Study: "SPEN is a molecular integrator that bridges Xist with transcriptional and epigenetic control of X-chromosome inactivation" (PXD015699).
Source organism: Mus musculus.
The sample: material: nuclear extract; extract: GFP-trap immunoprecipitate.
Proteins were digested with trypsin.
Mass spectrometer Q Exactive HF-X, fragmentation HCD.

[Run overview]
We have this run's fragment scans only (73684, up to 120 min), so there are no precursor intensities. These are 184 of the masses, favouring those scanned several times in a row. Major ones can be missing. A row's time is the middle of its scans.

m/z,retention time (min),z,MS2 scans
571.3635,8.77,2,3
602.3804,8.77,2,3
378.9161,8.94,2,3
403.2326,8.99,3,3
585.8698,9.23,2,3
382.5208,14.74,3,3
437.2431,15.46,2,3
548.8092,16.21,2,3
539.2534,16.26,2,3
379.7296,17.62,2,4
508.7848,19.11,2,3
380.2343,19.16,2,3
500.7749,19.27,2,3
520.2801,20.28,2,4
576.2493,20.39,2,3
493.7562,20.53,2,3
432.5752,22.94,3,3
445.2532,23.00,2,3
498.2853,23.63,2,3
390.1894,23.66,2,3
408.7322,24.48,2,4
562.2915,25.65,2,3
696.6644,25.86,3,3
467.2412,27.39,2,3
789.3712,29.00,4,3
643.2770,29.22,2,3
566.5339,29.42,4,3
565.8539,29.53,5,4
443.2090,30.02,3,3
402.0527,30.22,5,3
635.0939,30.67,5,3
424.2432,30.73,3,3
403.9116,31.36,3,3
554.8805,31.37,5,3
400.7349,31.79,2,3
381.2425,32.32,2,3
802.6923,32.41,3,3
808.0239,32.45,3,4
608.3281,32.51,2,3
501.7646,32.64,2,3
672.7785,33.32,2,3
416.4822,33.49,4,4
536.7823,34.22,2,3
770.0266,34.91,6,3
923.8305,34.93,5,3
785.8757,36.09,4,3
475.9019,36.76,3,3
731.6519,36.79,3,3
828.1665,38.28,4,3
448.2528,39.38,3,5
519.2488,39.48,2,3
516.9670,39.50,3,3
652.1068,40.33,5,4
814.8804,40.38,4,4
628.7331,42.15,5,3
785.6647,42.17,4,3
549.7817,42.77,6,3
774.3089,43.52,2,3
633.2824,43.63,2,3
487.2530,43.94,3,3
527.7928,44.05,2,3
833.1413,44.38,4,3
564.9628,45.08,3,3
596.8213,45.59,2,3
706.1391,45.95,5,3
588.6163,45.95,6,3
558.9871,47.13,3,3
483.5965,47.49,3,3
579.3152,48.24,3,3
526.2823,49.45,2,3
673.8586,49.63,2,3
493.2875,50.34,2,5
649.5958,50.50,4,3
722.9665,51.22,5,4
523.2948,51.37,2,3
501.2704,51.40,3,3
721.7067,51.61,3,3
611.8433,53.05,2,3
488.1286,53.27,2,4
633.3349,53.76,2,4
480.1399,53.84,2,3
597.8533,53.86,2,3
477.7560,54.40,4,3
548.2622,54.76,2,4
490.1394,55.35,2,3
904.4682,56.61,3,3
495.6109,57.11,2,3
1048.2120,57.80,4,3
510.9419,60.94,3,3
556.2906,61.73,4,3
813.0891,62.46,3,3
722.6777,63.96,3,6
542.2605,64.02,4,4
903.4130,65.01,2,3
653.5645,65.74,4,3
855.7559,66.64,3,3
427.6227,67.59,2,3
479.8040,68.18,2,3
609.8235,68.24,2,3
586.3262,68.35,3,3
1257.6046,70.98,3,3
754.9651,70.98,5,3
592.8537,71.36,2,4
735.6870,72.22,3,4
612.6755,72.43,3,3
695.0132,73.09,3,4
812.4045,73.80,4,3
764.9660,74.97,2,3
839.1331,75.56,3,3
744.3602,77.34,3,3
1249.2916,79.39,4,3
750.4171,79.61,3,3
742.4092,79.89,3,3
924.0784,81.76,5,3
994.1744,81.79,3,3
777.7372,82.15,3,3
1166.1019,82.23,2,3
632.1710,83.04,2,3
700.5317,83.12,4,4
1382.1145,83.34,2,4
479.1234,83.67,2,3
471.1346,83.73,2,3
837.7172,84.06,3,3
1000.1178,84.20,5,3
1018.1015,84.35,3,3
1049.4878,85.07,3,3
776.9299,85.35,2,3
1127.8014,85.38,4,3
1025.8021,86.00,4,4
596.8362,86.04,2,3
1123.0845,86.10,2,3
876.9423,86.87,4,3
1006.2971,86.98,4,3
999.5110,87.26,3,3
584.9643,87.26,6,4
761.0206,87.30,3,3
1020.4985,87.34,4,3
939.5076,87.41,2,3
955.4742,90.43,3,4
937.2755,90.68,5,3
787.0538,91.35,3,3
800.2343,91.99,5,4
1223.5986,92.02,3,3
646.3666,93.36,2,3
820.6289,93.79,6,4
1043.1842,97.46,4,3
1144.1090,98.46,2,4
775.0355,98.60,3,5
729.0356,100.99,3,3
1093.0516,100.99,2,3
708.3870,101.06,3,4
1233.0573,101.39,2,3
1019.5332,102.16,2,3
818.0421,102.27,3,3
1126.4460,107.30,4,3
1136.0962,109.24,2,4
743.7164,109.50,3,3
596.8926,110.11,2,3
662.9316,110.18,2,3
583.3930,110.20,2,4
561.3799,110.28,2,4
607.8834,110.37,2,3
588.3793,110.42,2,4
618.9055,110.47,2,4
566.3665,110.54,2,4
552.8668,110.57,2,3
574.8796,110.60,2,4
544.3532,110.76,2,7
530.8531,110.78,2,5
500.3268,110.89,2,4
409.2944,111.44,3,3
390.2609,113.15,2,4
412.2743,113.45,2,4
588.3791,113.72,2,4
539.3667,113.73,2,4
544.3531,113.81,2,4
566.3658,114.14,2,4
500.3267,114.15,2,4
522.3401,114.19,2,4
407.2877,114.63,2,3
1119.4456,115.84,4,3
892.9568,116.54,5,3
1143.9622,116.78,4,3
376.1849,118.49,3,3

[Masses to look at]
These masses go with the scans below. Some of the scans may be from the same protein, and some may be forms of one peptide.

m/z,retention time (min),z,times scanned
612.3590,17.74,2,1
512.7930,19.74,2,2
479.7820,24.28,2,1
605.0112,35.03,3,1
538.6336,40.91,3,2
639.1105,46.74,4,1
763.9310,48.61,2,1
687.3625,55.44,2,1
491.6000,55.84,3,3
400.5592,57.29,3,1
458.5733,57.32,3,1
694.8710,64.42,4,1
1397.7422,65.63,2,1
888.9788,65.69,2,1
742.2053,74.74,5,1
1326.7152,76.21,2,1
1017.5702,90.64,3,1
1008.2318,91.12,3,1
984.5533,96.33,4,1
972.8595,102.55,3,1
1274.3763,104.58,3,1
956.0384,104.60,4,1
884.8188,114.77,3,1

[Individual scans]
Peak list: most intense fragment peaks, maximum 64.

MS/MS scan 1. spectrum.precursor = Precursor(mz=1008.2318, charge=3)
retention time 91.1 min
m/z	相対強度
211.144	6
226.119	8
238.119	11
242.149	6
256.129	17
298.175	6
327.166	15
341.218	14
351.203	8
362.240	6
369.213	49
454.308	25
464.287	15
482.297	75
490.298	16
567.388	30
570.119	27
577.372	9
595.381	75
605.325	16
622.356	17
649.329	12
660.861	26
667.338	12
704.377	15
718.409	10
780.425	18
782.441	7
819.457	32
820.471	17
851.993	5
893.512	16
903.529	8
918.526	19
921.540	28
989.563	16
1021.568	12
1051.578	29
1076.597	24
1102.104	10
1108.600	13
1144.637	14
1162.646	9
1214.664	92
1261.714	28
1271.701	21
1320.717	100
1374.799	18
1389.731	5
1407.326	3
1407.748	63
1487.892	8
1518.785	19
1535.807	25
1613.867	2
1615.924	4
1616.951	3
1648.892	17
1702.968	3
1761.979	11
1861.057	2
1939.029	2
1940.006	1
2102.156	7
Leading candidate: LPSALLPQTPGSVLLQSPFSAVTLDQSKK (prob. 98%)
Protein: Sal-like protein 4 (Sall4, Q8BX22)
Peak identities:
1320.717	y12
1214.664	y23++
482.297	b5
595.381	b6
1407.748	y13
369.213	b4
819.457	y7
567.388	a6
1051.578	y20++
1261.714	b13
921.540	b9
660.861	y12++
1535.807	y14
1076.597	y10
918.526	y8
1518.785	y14-NH3
1374.799	b14
1648.892	y15
256.129	internal PSA
490.298	y4
605.325	y5
989.563	y9
464.287	b5-H2O
704.377	y13++
327.166	internal PQT
1144.637	b12-H2O
341.218	a4
1761.979	y16
238.119	internal PSA-H2O
718.409	y6
1102.104	y21++
577.372	b6-H2O
1162.646	b12
226.119	internal PQ
351.203	b4-H2O
903.529	b9-H2O
1487.892	b15
2102.156	y20
242.149	internal LQ
362.240	y3
298.175	b3
211.144	b2
1389.731	y13-H2O
1702.968	b17
1861.057	y17

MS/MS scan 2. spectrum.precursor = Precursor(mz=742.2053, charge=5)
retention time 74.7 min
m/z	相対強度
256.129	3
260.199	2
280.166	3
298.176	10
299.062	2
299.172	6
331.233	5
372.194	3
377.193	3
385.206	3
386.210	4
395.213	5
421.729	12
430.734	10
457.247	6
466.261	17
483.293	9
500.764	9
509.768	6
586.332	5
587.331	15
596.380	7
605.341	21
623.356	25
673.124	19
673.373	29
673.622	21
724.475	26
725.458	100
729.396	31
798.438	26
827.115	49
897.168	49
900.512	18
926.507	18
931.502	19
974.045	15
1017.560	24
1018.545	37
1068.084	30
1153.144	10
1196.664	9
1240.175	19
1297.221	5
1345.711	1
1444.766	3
Leading candidate: LPHASVPSAASPLSSGLTSFTLKPDGTRVLPNFVSR (prob. 90%)
Protein: Sal-like protein 4 (Sall4, Q8BX22)
Peak identities:
897.168	y25+++
827.115	y23+++
1018.545	b11
729.396	y13++
1068.084	y19++
623.356	y11++
1017.560	y18++
605.341	b6
931.502	b10
1240.175	y23++
900.512	y16++
587.331	b6-H2O
974.045	y17++
421.729	b9-H2O++
430.734	b9++
298.176	internal SPL
1153.144	y21++
500.764	b11-H2O++
1196.664	y22++
509.768	b11++
457.247	b10-H2O++
586.332	y10-NH3++
395.213	b8++
386.210	b8-H2O++
280.166	internal SPL-H2O
385.206	internal SPLS
256.129	internal PSA

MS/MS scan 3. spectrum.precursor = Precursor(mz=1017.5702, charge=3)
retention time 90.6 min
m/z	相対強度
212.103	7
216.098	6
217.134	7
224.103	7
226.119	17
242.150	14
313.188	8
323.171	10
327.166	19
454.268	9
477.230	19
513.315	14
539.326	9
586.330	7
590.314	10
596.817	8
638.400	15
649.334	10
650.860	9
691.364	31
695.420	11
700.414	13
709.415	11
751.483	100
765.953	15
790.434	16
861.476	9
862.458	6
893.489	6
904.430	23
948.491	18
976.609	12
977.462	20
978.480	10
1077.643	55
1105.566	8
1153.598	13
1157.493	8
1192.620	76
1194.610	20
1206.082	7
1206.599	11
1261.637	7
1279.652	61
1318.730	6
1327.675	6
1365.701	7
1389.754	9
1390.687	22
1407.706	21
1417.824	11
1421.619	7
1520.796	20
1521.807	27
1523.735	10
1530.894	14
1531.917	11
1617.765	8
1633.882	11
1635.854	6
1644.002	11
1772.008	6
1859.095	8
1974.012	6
Leading candidate: RLPSALLPQTPGSVLLQSPFSAVTLDQSK (prob. 99%)
Protein: Sal-like protein 4 (Sall4, Q8BX22)
Peak identities:
751.483	b7
1192.620	y11
1279.652	y12
1077.643	b10
691.364	y6
1521.807	y14 13C
1390.687	y13-NH3
1407.706	y13
1520.796	y14
327.166	internal PQT
477.230	y4
948.491	y9
226.119	internal PQ
790.434	y7
638.400	b6
765.953	b15++
1530.894	b15
242.150	internal LQ
700.414	b14-H2O++
976.609	b9
709.415	b14++
1417.824	b14
1633.882	y15
1644.002	b16
590.314	y5
861.476	y8
650.860	b13-H2O++
539.326	b10++
454.268	internal PGSVL
1859.095	b18
596.817	y11++
1261.637	y12-H2O
1318.730	b13
1772.008	b17
216.098	internal QS

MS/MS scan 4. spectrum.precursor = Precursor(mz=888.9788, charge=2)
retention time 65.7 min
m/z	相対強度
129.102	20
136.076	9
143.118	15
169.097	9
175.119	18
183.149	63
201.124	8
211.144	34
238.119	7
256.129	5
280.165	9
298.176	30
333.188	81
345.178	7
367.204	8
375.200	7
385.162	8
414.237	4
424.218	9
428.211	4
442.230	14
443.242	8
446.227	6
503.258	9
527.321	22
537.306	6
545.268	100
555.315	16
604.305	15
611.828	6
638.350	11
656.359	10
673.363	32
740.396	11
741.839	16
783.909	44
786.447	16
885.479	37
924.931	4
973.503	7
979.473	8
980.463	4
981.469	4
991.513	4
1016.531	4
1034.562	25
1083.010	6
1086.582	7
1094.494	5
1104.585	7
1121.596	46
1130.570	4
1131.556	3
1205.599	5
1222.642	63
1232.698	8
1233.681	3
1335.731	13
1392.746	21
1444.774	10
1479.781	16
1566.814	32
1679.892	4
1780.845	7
Leading candidate: PLSSGLTSFTLKPDGTR (prob. 99%)
Protein: Sal-like protein 4 (Sall4, Q8BX22)
Peak identities:
545.268	y5
333.188	y3
183.149	a2
1222.642	y11
1121.596	y10
783.909	y15++
211.144	b2
1566.814	y15
673.363	y6
298.176	b3
1034.562	y9
527.321	a6
1392.746	y13
175.119	y1
555.315	b6
786.447	y7
1479.781	y14
442.230	b5
1335.731	y12
638.350	b7-H2O
740.396	y14++
656.359	b7
1444.774	b14
280.165	b3-H2O
424.218	b5-H2O
1232.698	b12
201.124	internal LS
973.503	b10-H2O
1086.582	b11-H2O
1104.585	b11
345.178	internal LSSG
537.306	b6-H2O
611.828	y11++
414.237	a5
991.513	b10
1679.892	y16

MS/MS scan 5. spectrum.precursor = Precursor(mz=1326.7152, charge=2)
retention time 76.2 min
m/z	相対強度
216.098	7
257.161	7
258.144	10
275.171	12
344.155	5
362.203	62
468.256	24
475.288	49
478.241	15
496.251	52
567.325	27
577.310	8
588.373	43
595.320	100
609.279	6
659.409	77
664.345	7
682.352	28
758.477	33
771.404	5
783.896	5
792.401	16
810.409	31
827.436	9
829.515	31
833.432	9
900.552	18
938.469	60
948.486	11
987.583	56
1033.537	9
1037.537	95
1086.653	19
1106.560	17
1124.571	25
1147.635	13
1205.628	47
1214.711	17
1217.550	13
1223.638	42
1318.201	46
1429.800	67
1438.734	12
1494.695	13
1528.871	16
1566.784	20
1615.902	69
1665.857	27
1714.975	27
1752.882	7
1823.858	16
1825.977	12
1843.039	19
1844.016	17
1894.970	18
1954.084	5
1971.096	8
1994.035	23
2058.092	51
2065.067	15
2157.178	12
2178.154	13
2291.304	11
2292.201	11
Leading candidate: ALSSHVSQQVSVSQQVSAAVALLSQK (prob. 99%)
Protein: Sal-like protein 4 (Sall4, Q8BX22)
Peak identities:
595.320	b6
1037.537	b10
659.409	y6
1615.902	y16
1429.800	y14
362.203	y3
938.469	b9
987.583	y10
496.251	b5
475.288	y4
1205.628	b12-H2O
1318.201	precursor-NH3++
588.373	y5
1223.638	b12
758.477	y7
810.409	b8
829.515	y8
682.352	b7
1665.857	b16
567.325	a6
1714.975	y17
1124.571	b11
468.256	a5
1994.035	b20
1566.784	b15
1086.653	y11
1843.039	y18
900.552	y9
1894.970	b19
1106.560	b11-H2O
1214.711	y12
1528.871	y15
792.401	b8-H2O
2065.067	b21
478.241	b5-H2O
2178.154	b22
1147.635	y22++
1438.734	b14
2157.178	y21
275.171	y2
258.144	y2-NH3
833.432	b16++
1971.096	y19
577.310	b6-H2O
216.098	internal SQ
664.345	b7-H2O
1752.882	b17
257.161	y2-H2O
344.155	internal SQQ
783.896	b15++

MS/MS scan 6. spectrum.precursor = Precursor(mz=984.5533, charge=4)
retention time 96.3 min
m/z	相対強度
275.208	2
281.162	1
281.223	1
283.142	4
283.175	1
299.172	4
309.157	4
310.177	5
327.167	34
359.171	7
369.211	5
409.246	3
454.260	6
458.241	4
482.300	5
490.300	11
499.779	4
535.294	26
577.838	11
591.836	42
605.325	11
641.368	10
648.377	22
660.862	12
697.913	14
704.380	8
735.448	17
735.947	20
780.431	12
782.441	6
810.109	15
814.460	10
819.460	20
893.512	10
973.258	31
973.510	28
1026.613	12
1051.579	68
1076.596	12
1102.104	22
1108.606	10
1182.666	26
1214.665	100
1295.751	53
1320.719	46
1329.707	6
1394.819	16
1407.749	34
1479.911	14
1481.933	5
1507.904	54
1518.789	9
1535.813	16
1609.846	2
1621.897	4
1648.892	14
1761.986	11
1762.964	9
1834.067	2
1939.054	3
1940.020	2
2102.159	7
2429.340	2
Compared with scan 1, this peptide measures about 912.51 Da heavier. Recurring here: that scan's y13++, y14, y15, y16, y20, y20++, y21++ and y23++. Shifted by that mass: that scan's b5 to 1394.819 (b13 here), b6 to 1507.904 (b14 here), b9 to 1834.067 (b17 here).
Leading candidate: VLPNFVSRLPSALLPQTPGSVLLQSPFSAVTLDQSKK (prob. 90%)
Protein: Sal-like protein 4 (Sall4, Q8BX22)
Peak identities:
1214.665	y23++
1051.579	y20++
1507.904	b14
1320.719	y12
327.167	internal PQT
1407.749	y13
1102.104	y21++
819.460	y7
1394.819	b13
1535.813	y14
810.109	y23+++
1479.911	a14
697.913	b13++
1648.892	y15
1076.596	y10
660.862	y12++
1026.613	b9
490.300	y4
1761.986	y16
605.325	y5
641.368	b12++
1518.789	y14-NH3
704.380	y13++
2102.159	y20
359.171	internal PNF
482.300	internal PSALL
309.157	internal PQT-H2O
458.241	internal PNFV
275.208	y2
1834.067	b17

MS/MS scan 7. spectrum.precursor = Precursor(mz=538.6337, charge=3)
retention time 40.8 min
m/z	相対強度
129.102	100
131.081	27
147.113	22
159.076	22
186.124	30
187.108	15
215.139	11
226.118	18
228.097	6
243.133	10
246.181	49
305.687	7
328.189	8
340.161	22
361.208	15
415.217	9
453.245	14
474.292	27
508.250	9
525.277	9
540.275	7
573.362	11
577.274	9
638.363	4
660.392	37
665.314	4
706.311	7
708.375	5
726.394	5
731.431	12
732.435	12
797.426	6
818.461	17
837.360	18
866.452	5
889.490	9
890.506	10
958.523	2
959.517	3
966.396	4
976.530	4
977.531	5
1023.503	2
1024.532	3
Leading candidate: GKPQNLSASASVLDVK (prob. 99%)
Protein: Sal-like protein 4 (Sall4, Q8BX22)
Peak identities:
129.102	y1-H2O
246.181	y2
660.392	y6
186.124	b2
474.292	y4
131.081	internal SA-CO
147.113	y1
340.161	internal PQN
159.076	internal SA
226.118	internal PQ
818.461	y8
187.108	internal SV
361.208	y3
453.245	internal PQNL
731.431	y7
573.362	y5
415.217	internal SVLD
525.277	b5
889.490	y9
508.250	b5-NH3
328.189	internal VLD
540.275	internal PQNLS
977.531	y10 13C
638.363	b6
976.530	y10
958.523	y10-H2O

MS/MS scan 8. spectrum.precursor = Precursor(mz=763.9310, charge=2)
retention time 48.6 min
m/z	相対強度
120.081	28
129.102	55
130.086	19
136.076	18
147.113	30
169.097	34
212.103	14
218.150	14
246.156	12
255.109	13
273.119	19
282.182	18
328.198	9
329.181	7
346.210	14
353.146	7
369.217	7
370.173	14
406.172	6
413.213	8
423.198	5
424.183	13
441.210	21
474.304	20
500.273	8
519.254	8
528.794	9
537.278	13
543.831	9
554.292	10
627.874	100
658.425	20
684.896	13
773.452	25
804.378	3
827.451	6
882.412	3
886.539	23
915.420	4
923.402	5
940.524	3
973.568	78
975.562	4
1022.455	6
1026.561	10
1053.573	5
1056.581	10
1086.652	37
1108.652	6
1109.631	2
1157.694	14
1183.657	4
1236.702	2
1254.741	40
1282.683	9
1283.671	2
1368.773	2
Leading candidate: ASNPALSLDALKQAK (prob. 99%)
Protein: Sal-like protein 4 (Sall4, Q8BX22)
Peak identities:
627.874	y12++
973.568	y9
129.102	y1-H2O
1254.741	y12
1086.652	y10
169.097	internal PA
147.113	y1
773.452	y7
886.539	y8
441.210	b5
474.304	y4
658.425	y6
273.119	b3
130.086	y1-NH3
282.182	internal PAL
212.103	internal NP
218.150	y2
370.173	b4
346.210	y3
1157.694	y11
424.183	b5-NH3
684.896	y13++
255.109	b3-H2O
554.292	b6
328.198	y3-H2O
543.831	y10++
413.213	a5
329.181	y3-NH3
353.146	b4-NH3
423.198	b5-H2O
1368.773	y13

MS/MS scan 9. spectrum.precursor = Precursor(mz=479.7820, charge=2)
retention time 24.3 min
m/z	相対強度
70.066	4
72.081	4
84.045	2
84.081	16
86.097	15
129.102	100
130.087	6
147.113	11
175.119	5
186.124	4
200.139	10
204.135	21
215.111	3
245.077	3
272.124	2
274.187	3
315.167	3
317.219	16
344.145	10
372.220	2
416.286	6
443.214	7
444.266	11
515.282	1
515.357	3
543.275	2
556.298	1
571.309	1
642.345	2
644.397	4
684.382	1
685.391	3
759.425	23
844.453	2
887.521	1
Leading candidate: AKDEVVLGK (prob. 99%)
Protein: Sal-like protein 4 (Sall4, Q8BX22)
Peak identities:
129.102	y1-H2O
759.425	y7
204.135	y2
84.081	immonium K-NH3
317.219	y3
86.097	immonium L/I
147.113	y1
444.266	y8++
200.139	b2
344.145	internal DEV
443.214	internal DEVV
416.286	y4
130.087	y1-NH3
186.124	y2-H2O
72.081	immonium V
644.397	y6
315.167	b3
515.357	y5
245.077	internal DE
642.345	b6
543.275	b5
84.045	immonium E-H2O
887.521	y8
515.282	a5

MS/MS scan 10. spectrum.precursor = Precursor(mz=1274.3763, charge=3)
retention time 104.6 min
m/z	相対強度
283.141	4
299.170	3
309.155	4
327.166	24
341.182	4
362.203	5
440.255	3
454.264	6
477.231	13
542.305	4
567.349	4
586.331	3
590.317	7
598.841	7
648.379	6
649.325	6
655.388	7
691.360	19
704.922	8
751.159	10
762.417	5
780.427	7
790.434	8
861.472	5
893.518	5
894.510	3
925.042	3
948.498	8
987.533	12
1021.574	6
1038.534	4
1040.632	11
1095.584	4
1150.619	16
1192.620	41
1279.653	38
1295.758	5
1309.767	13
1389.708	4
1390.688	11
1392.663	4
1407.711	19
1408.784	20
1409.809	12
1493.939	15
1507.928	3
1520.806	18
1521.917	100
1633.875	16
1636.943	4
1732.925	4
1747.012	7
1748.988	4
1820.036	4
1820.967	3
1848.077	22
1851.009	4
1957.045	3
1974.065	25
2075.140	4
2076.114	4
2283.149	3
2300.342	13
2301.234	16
Compared with scan 3, the neutral mass is about 770.42 Da heavier. The peaks in common include scan 3's y7, y8, y9, y11, y12, y13, y14 and y15. Moved by the same mass: scan 3's b7 to 1521.917 (b14 here), b9 to 1747.012 (b16 here), b10 to 1848.077 (b17 here).
Leading candidate: VLPNFVSR(me)LPSALLPQTPGSVLLQSPFSAVTLDQSK (prob. 75%)
Protein: Sal-like protein 4 (Sall4, Q8BX22), if the peptide is right
Peak identities:
1521.917	b14
1192.620	y11
1279.653	y12
1974.065	y19
327.166	internal PQT
1848.077	b17
1407.711	y13
691.360	y6
1520.806	y14
1633.875	y15
1150.619	y22++
477.231	y4
987.533	y19++
1390.688	y13-NH3
1040.632	b9
790.434	y7
948.498	y9
704.922	b13++
1747.012	b16
590.317	y5
454.264	internal PGSVL
648.379	b12++
1295.758	b12
861.472	y8
362.203	y3
1389.708	y13-H2O
1732.925	y16
567.349	internal PGSVLL
309.155	internal PQT-H2O
1095.584	y10
341.182	internal PGSV
2075.140	y20
1957.045	y19-NH3
440.255	internal LPQT
2283.149	y22-NH3

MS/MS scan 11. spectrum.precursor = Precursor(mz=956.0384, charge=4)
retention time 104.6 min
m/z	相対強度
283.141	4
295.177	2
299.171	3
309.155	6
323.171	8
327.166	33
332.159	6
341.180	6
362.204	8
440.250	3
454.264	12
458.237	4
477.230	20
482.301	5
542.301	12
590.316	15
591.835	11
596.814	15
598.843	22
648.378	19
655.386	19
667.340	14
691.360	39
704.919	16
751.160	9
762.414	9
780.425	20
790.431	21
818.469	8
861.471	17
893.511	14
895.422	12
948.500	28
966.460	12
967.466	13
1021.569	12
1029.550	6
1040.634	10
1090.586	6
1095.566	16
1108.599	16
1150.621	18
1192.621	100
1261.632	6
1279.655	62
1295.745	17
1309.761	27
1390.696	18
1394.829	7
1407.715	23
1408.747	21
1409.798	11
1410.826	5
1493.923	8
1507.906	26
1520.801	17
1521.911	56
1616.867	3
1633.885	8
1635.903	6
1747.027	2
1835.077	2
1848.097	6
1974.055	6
Against scan 3, this peptide measures about 770.44 Da heavier. Recurring here: scan 3's y8, y9, y11, y11++, y12, y13, y14 and y15. Moved by the same mass: scan 3's b7 to 1521.911 (b14 here), b9 to 1747.027 (b16 here).
Leading candidate: VLPNFVSR(me)LPSALLPQTPGSVLLQSPFSAVTLDQSK (prob. 75%)
Protein: Sal-like protein 4 (Sall4, Q8BX22), if the peptide is right
Peak identities:
1192.621	y11
1279.655	y12
1521.911	b14
691.360	y6
327.166	internal PQT
948.500	y9
1407.715	y13
790.431	y7
477.230	y4
648.378	b12++
1150.621	y22++
1390.696	y13-NH3
1520.801	y14
1295.745	b12
861.471	y8
704.919	b13++
1095.566	y10
590.316	y5
596.814	y11++
454.264	internal PGSVL
1040.634	b9
1493.923	a14
1633.885	y15
362.204	y3
1029.550	y20-NH3++
341.180	internal PGSV
1261.632	y12-H2O
332.159	internal SPF
309.155	internal PQT-H2O
1974.055	y19
482.301	internal PSALL
458.237	internal PNFV
440.250	internal LPQT
1616.867	y15-NH3
1747.027	b16

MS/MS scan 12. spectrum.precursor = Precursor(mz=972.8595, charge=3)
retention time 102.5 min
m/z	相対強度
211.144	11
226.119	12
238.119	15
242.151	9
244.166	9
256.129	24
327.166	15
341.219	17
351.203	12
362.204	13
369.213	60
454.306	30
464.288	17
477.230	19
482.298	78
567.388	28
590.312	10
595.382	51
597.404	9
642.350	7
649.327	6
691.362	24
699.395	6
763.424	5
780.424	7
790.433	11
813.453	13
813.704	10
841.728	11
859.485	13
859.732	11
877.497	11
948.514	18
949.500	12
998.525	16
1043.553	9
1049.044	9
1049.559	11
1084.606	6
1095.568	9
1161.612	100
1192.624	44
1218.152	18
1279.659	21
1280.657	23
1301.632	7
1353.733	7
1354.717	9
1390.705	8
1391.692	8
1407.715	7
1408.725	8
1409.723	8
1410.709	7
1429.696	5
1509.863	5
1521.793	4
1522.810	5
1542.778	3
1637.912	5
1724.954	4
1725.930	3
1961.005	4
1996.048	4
Leading candidate: not identified

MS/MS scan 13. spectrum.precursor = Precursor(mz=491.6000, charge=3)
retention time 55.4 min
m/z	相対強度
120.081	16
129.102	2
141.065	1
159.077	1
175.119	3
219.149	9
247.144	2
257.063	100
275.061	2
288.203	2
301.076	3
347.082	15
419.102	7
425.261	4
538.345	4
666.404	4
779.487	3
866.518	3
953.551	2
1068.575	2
Leading candidate: VFGTDSSLQIHLR (prob. 99%)
Protein: Sal-like protein 4 (Sall4, Q8BX22)
Peak identities:
120.081	immonium F
219.149	a2
666.404	y5
425.261	y3
538.345	y4
866.518	y7
175.119	y1
779.487	y6
953.551	y8
247.144	b2
288.203	y2
1068.575	y9

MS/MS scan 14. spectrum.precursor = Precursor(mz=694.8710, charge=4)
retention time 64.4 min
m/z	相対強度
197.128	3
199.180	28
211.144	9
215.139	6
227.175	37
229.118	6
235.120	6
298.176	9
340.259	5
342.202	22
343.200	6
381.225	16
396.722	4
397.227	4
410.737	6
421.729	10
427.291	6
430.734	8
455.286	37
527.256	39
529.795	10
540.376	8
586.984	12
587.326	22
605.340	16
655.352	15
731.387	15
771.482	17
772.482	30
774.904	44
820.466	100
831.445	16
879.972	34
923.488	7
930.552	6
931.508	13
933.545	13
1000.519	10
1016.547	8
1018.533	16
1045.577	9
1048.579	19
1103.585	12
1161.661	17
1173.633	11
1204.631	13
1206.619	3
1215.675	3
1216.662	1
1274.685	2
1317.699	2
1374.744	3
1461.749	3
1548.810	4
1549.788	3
Leading candidate: LPHASVPSAASPLSSGLTSFTLKPD(-h2o)GTR (prob. 45%) / LPHASVPSAASPLSSGLTSFTLKPDGT(-h2o)R (prob. 40%)
Protein: Sal-like protein 4 (Sall4, Q8BX22)
Peak identities (top candidate):
774.904	y15++
527.256	y5
879.972	y17++
587.326	b6-H2O
605.340	b6
1018.533	b11
831.445	y16++
731.387	y14++
655.352	y6
1204.631	y11
586.984	y17+++
1103.585	y10
1000.519	b11-H2O
421.729	b9-H2O++
211.144	b2
298.176	internal SPL
430.734	b9++
1016.547	y9
923.488	y18++
215.139	internal LT
235.120	internal PH
1548.810	y15
1374.744	y13
1206.619	y25-NH3++
197.128	internal VP

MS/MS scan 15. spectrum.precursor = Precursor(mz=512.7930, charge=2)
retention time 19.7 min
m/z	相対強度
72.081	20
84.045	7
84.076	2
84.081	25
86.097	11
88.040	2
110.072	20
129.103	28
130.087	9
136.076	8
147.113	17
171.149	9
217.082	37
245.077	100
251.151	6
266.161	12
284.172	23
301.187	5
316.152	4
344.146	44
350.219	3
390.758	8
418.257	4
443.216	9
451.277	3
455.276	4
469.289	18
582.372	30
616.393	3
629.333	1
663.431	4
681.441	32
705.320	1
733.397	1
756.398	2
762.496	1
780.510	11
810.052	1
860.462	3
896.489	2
Leading candidate: DEVVLGKHK (prob. 99%)
Protein: Sal-like protein 4 (Sall4, Q8BX22)
Peak identities:
245.077	b2
344.146	b3
217.082	a2
681.441	y6
582.372	y5
129.103	y1-H2O
84.081	immonium K-NH3
284.172	y2
110.072	immonium H
72.081	immonium V
469.289	y4
147.113	y1
266.161	y2-H2O
86.097	immonium L/I
780.510	y7
130.087	y1-NH3
443.216	b4
390.758	y7++
84.045	immonium E-H2O
316.152	a3
455.276	y8++
451.277	y4-H2O
860.462	b8-H2O
88.040	a1

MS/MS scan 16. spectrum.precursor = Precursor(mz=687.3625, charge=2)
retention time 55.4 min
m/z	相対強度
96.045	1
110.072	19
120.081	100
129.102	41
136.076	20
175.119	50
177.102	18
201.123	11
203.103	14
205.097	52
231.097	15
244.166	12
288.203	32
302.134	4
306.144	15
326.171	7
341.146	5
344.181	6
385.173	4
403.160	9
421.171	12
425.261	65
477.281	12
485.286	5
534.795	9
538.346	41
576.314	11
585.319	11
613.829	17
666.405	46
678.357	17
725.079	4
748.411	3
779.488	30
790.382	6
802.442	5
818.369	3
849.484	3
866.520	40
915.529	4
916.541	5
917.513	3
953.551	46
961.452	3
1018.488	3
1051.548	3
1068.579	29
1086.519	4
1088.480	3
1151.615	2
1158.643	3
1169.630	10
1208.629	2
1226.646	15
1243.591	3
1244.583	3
Relative to scan 13, the neutral mass is about 99.07 Da lighter. Shared peaks include scan 13's y2, y3, y4, y5, y6, y7, y8 and y9.
Leading candidate: FGTDSSLQIHLR (prob. 99%)
Protein: Sal-like protein 4 (Sall4, Q8BX22)
Peak identities:
120.081	immonium F
425.261	y3
205.097	b2
175.119	y1
666.405	y5
953.551	y8
538.346	y4
866.520	y7
288.203	y2
779.488	y6
1068.579	y9
110.072	immonium H
177.102	a2
678.357	precursor-H2O++
613.829	y11++
1226.646	y11
306.144	b3
421.171	b4
477.281	y8++
585.319	y10++
576.314	y10-H2O++
201.123	internal SL
1169.630	y10
534.795	y9++
403.160	b4-H2O
1086.519	b10
1051.548	y9-NH3
818.369	b8-H2O
1208.629	y11-H2O
1151.615	y10-H2O

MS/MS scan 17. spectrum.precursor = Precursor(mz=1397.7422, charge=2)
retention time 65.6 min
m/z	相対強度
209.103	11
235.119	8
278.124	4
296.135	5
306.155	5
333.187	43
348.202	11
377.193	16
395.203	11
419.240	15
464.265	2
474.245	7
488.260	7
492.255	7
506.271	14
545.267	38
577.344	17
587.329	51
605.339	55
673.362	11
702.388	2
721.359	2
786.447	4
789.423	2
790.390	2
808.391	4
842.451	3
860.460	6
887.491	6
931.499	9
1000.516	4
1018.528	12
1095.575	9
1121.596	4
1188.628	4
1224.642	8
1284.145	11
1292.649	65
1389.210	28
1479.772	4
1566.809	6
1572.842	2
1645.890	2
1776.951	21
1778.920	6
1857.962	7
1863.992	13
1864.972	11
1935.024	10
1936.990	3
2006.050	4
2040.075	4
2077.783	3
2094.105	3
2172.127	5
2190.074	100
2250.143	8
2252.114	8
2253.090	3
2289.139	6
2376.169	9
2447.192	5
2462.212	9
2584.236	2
Relative to scan 2, this peptide measures about 912.52 Da lighter. Shared peaks include scan 2's b6, b10 and b11.
Leading candidate: LPHASVPSAASPLSSGLTSFTLKPDGTR (prob. 99%)
Protein: Sal-like protein 4 (Sall4, Q8BX22)
Peak identities:
605.339	b6
587.329	b6-H2O
333.187	y3
545.267	y5
1389.210	precursor-NH3++
1776.951	y17
577.344	a6
419.240	b4
506.271	b5
1863.992	y18
1018.528	b11
348.202	b3
209.103	internal HA
395.203	internal HASV
1284.145	y26-NH3++
673.362	y6
1935.024	y19
931.499	b10
1095.575	y22++
235.119	internal PH
492.255	internal PHASV
488.260	b5-H2O
860.460	b9
887.491	y8
1566.809	y15
306.155	internal PHA
2172.127	y22-H2O
296.135	internal HAS
1121.596	y10
1479.772	y14
2006.050	y20
1000.516	b11-H2O
1188.628	y24++
278.124	internal HAS-H2O
786.447	y7
842.451	b9-H2O
789.423	b8
1572.842	b17
702.388	b7

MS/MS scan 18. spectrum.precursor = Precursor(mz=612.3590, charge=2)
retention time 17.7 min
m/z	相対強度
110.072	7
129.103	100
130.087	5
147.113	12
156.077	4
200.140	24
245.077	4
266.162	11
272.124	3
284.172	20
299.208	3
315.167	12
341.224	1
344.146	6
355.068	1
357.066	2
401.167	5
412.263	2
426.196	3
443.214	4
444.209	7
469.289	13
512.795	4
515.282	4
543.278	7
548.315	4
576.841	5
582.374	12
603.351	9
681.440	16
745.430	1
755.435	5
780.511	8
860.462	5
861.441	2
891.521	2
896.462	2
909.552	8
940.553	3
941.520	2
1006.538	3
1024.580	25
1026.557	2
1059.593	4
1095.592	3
Against scan 15, the neutral mass is about 199.13 Da heavier. Shared peaks include that scan's y1, y2, y4, y5, y6 and y7. Moved by the same mass: scan 15's b2 to 444.209 (b4 here), b3 to 543.278 (b5 here).
Leading candidate: AKDEVVLGKHK (prob. 99%)
Protein: Sal-like protein 4 (Sall4, Q8BX22)
Peak identities:
129.103	y1-H2O
1024.580	y9
200.140	b2
284.172	y2
681.440	y6
469.289	y4
147.113	y1
582.374	y5
315.167	b3
266.162	y2-H2O
603.351	precursor-H2O++
780.511	y7
909.552	y8
110.072	immonium H
543.278	b5
444.209	b4
344.146	internal DEV
576.841	y10++
130.087	y1-NH3
755.435	b7
443.214	internal DEVV
515.282	a5
512.795	y9++
245.077	internal DE
1059.593	b10-H2O
299.208	internal LGK
940.553	b9
426.196	b4-H2O
412.263	y3
341.224	y6++

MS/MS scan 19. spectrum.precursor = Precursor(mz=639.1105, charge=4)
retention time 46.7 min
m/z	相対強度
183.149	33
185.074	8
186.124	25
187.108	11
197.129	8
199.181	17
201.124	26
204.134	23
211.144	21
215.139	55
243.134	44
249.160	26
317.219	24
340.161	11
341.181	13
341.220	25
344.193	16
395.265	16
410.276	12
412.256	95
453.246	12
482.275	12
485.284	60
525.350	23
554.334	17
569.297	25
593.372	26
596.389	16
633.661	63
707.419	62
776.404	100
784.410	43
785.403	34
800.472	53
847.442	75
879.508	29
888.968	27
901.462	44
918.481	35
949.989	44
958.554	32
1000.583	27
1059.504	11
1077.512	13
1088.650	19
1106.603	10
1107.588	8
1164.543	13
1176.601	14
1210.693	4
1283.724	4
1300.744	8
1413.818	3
Compared with scan 7, this peptide measures about 939.53 Da heavier. The peaks in common include that scan's b2. Shifted by that mass: that scan's y3 to 1300.744 (y12 here), y4 to 1413.818 (y13 here).
Leading candidate: GKPQNLSASASVLDVKAKDEVVLGK (prob. 90%)
Protein: Sal-like protein 4 (Sall4, Q8BX22)
Peak identities:
707.419	y13++
800.472	y15++
958.554	y9
879.508	y17++
593.372	y11++
186.124	b2
317.219	y3
204.134	y2
453.246	internal PQNL
340.161	internal PQN
187.108	y2-NH3
1300.744	y12
1283.724	y12-NH3
1413.818	y13

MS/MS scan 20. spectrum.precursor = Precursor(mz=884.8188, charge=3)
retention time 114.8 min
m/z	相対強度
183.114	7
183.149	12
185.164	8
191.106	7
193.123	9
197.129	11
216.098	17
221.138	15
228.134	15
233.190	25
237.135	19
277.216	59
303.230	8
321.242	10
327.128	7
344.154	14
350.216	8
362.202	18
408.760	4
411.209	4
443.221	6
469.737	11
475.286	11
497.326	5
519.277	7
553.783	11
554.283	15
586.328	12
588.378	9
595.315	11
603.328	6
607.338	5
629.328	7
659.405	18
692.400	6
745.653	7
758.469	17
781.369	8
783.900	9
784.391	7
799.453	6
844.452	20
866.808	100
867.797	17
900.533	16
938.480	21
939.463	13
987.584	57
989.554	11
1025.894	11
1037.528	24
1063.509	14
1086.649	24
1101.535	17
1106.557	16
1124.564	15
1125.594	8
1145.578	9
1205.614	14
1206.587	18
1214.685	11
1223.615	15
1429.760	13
The same neutral mass as scan 5, at another charge, but 39 min later. The peaks in common include that scan's b15++, y3, y4, y5, y6, y7, y10 and y11.
Leading candidate: ALSSHVSQQVSVSQQVSAAVALLSQK (prob. 90%)
Protein: Sal-like protein 4 (Sall4, Q8BX22)
Peak identities:
987.584	y10
1037.528	b10
1086.649	y11
938.480	b9
659.405	y6
362.202	y3
758.469	y7
1106.557	b11-H2O
1124.564	b11
554.283	b11-NH3++
1223.615	b12
344.154	internal SQQ
1205.614	b12-H2O
939.463	b19-NH3++
595.315	b6
553.783	b11-H2O++
475.286	y4
469.737	b9++
588.378	y5
783.900	b15++
519.277	b10++
799.453	y16-H2O++
443.221	internal VSQQ
603.328	b12-H2O++

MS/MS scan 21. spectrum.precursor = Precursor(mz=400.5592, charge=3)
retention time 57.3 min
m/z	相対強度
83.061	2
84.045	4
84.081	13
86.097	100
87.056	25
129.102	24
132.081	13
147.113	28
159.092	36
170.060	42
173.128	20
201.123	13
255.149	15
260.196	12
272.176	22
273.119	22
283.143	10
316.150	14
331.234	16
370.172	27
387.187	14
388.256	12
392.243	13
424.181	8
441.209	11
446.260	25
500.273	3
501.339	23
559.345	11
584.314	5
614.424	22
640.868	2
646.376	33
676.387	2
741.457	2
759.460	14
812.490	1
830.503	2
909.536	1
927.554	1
Compared with scan 8, this peptide measures about 327.19 Da lighter. Recurring here: scan 8's b3, b4, b5 and y1. Moved by the same mass: scan 8's y6 to 331.234 (y3 here), y7 to 446.260 (y4 here), y8 to 559.345 (y5 here), y9 to 646.376 (y6 here), y10 to 759.460 (y7 here).
Leading candidate: ASNPALSLDALK (prob. 99%)
Protein: Sal-like protein 4 (Sall4, Q8BX22)
Peak identities:
86.097	immonium L/I
646.376	y6
147.113	y1
370.172	b4
446.260	y4
87.056	immonium N
129.102	y1-H2O
273.119	b3
173.128	internal LS-CO
331.234	y3
759.460	y7
316.150	internal SLD
387.187	internal SLDA
84.081	immonium K-NH3
201.123	internal LS
260.196	y2
559.345	y5
441.209	b5
424.181	b5-NH3
830.503	y8
741.457	y7-H2O
909.536	y9-H2O
812.490	y8-H2O
927.554	y9

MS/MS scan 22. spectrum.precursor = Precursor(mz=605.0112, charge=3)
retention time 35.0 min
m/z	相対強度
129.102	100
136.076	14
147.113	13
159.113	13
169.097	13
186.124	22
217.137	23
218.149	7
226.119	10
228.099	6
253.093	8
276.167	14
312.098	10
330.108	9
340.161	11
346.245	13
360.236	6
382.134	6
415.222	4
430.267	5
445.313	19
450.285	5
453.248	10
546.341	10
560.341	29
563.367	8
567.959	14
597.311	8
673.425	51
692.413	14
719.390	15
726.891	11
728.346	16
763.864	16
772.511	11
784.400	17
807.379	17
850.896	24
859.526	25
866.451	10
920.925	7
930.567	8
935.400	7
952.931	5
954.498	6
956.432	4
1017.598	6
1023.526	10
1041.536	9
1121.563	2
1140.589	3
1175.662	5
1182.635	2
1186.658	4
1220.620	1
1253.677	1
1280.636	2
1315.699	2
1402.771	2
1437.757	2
Relative to scan 7, the neutral mass is about 199.13 Da heavier. Recurring here: scan 7's b2 and y1. Shifted by that mass: that scan's y2 to 445.313 (y4 here), y3 to 560.341 (y5 here), y4 to 673.425 (y6 here), y6 to 859.526 (y8 here), y7 to 930.567 (y9 here).
Leading candidate: GKPQNLSASASVLDVKAK (prob. 99%)
Protein: Sal-like protein 4 (Sall4, Q8BX22)
Peak identities:
129.102	y1-H2O
673.425	y6
560.341	y5
859.526	y8
186.124	b2
445.313	y4
169.097	b2-NH3
147.113	y1
346.245	y3
340.161	internal PQN
1023.526	b11-H2O
453.248	internal PQNL
1041.536	b11
930.567	y9
218.149	y2
1017.598	y10
954.498	b10
430.267	y8++
1175.662	y12
415.222	internal SVLD
1140.589	b12
1253.677	b13

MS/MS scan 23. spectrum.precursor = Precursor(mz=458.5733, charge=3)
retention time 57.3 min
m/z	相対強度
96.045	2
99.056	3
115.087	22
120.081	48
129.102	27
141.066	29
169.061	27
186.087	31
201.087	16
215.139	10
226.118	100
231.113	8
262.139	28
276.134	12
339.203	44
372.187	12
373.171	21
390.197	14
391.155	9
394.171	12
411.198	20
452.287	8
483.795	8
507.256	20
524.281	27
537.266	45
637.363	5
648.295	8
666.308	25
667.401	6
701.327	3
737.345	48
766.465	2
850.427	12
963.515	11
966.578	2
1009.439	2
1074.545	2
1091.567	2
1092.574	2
Leading candidate: ANPQLLAEFQDK (prob. 99%)
Protein: Sal-like protein 4 (Sall4, Q8BX22)
Peak identities:
226.118	internal PQ
737.345	y6
120.081	immonium F
537.266	y4
339.203	internal PQL
186.087	b2
262.139	y2
169.061	b2-NH3
129.102	y1-H2O
524.281	b5
666.308	y5
373.171	y3-NH3
507.256	b5-NH3
411.198	b4
201.087	internal AE
390.197	y3
276.134	internal FQ
394.171	b4-NH3
850.427	y7
372.187	y3-H2O
963.515	y8
648.295	y5-H2O
452.287	internal PQLL
637.363	b6
1074.545	y9-NH3
1092.574	y9 13C
1091.567	y9

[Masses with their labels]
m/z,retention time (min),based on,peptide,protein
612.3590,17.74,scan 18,AKDEVVLGKHK,Sall4
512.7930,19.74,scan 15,DEVVLGKHK,Sall4
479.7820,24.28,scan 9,AKDEVVLGK,Sall4
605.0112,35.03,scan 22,GKPQNLSASASVLDVKAK,Sall4
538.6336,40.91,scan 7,GKPQNLSASASVLDVK,Sall4
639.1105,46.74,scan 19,GKPQNLSASASVLDVKAKDEVVLGK,Sall4
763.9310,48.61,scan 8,ASNPALSLDALKQAK,Sall4
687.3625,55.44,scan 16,FGTDSSLQIHLR,Sall4
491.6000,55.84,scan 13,VFGTDSSLQIHLR,Sall4
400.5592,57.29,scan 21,ASNPALSLDALK,Sall4
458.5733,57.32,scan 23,ANPQLLAEFQDK,Sall4
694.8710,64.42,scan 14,LPHASVPSAASPLSSGLTSFTLKPD(-h2o)GTR (site uncertain),Sall4
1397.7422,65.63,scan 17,LPHASVPSAASPLSSGLTSFTLKPDGTR,Sall4
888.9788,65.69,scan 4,PLSSGLTSFTLKPDGTR,Sall4
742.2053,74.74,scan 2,LPHASVPSAASPLSSGLTSFTLKPDGTRVLPNFVSR,Sall4
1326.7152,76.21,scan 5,ALSSHVSQQVSVSQQVSAAVALLSQK,Sall4
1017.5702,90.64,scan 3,RLPSALLPQTPGSVLLQSPFSAVTLDQSK,Sall4
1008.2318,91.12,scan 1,LPSALLPQTPGSVLLQSPFSAVTLDQSKK,Sall4
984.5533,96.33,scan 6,VLPNFVSRLPSALLPQTPGSVLLQSPFSAVTLDQSKK,Sall4
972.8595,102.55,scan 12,unlabelled,-
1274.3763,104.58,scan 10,VLPNFVSR(me)LPSALLPQTPGSVLLQSPFSAVTLDQSK (uncertain),"Sall4, if the peptide is right"
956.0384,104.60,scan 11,VLPNFVSR(me)LPSALLPQTPGSVLLQSPFSAVTLDQSK (uncertain),"Sall4, if the peptide is right"
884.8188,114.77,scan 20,ALSSHVSQQVSVSQQVSAAVALLSQK,Sall4

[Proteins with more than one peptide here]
- Scans 1, 2, 3, 4, 5, 6, 7, 8, 9, 13, 14, 15, 16, 17, 18, 19, 20, 21, 22 and 23: 18 peptides of Sal-like protein 4 (Sall4, Q8BX22). These scans cover residues 254-359, 362-388, 395-407 and 442-453 of its 1067 residues. Scans 10 and 11 may belong here too.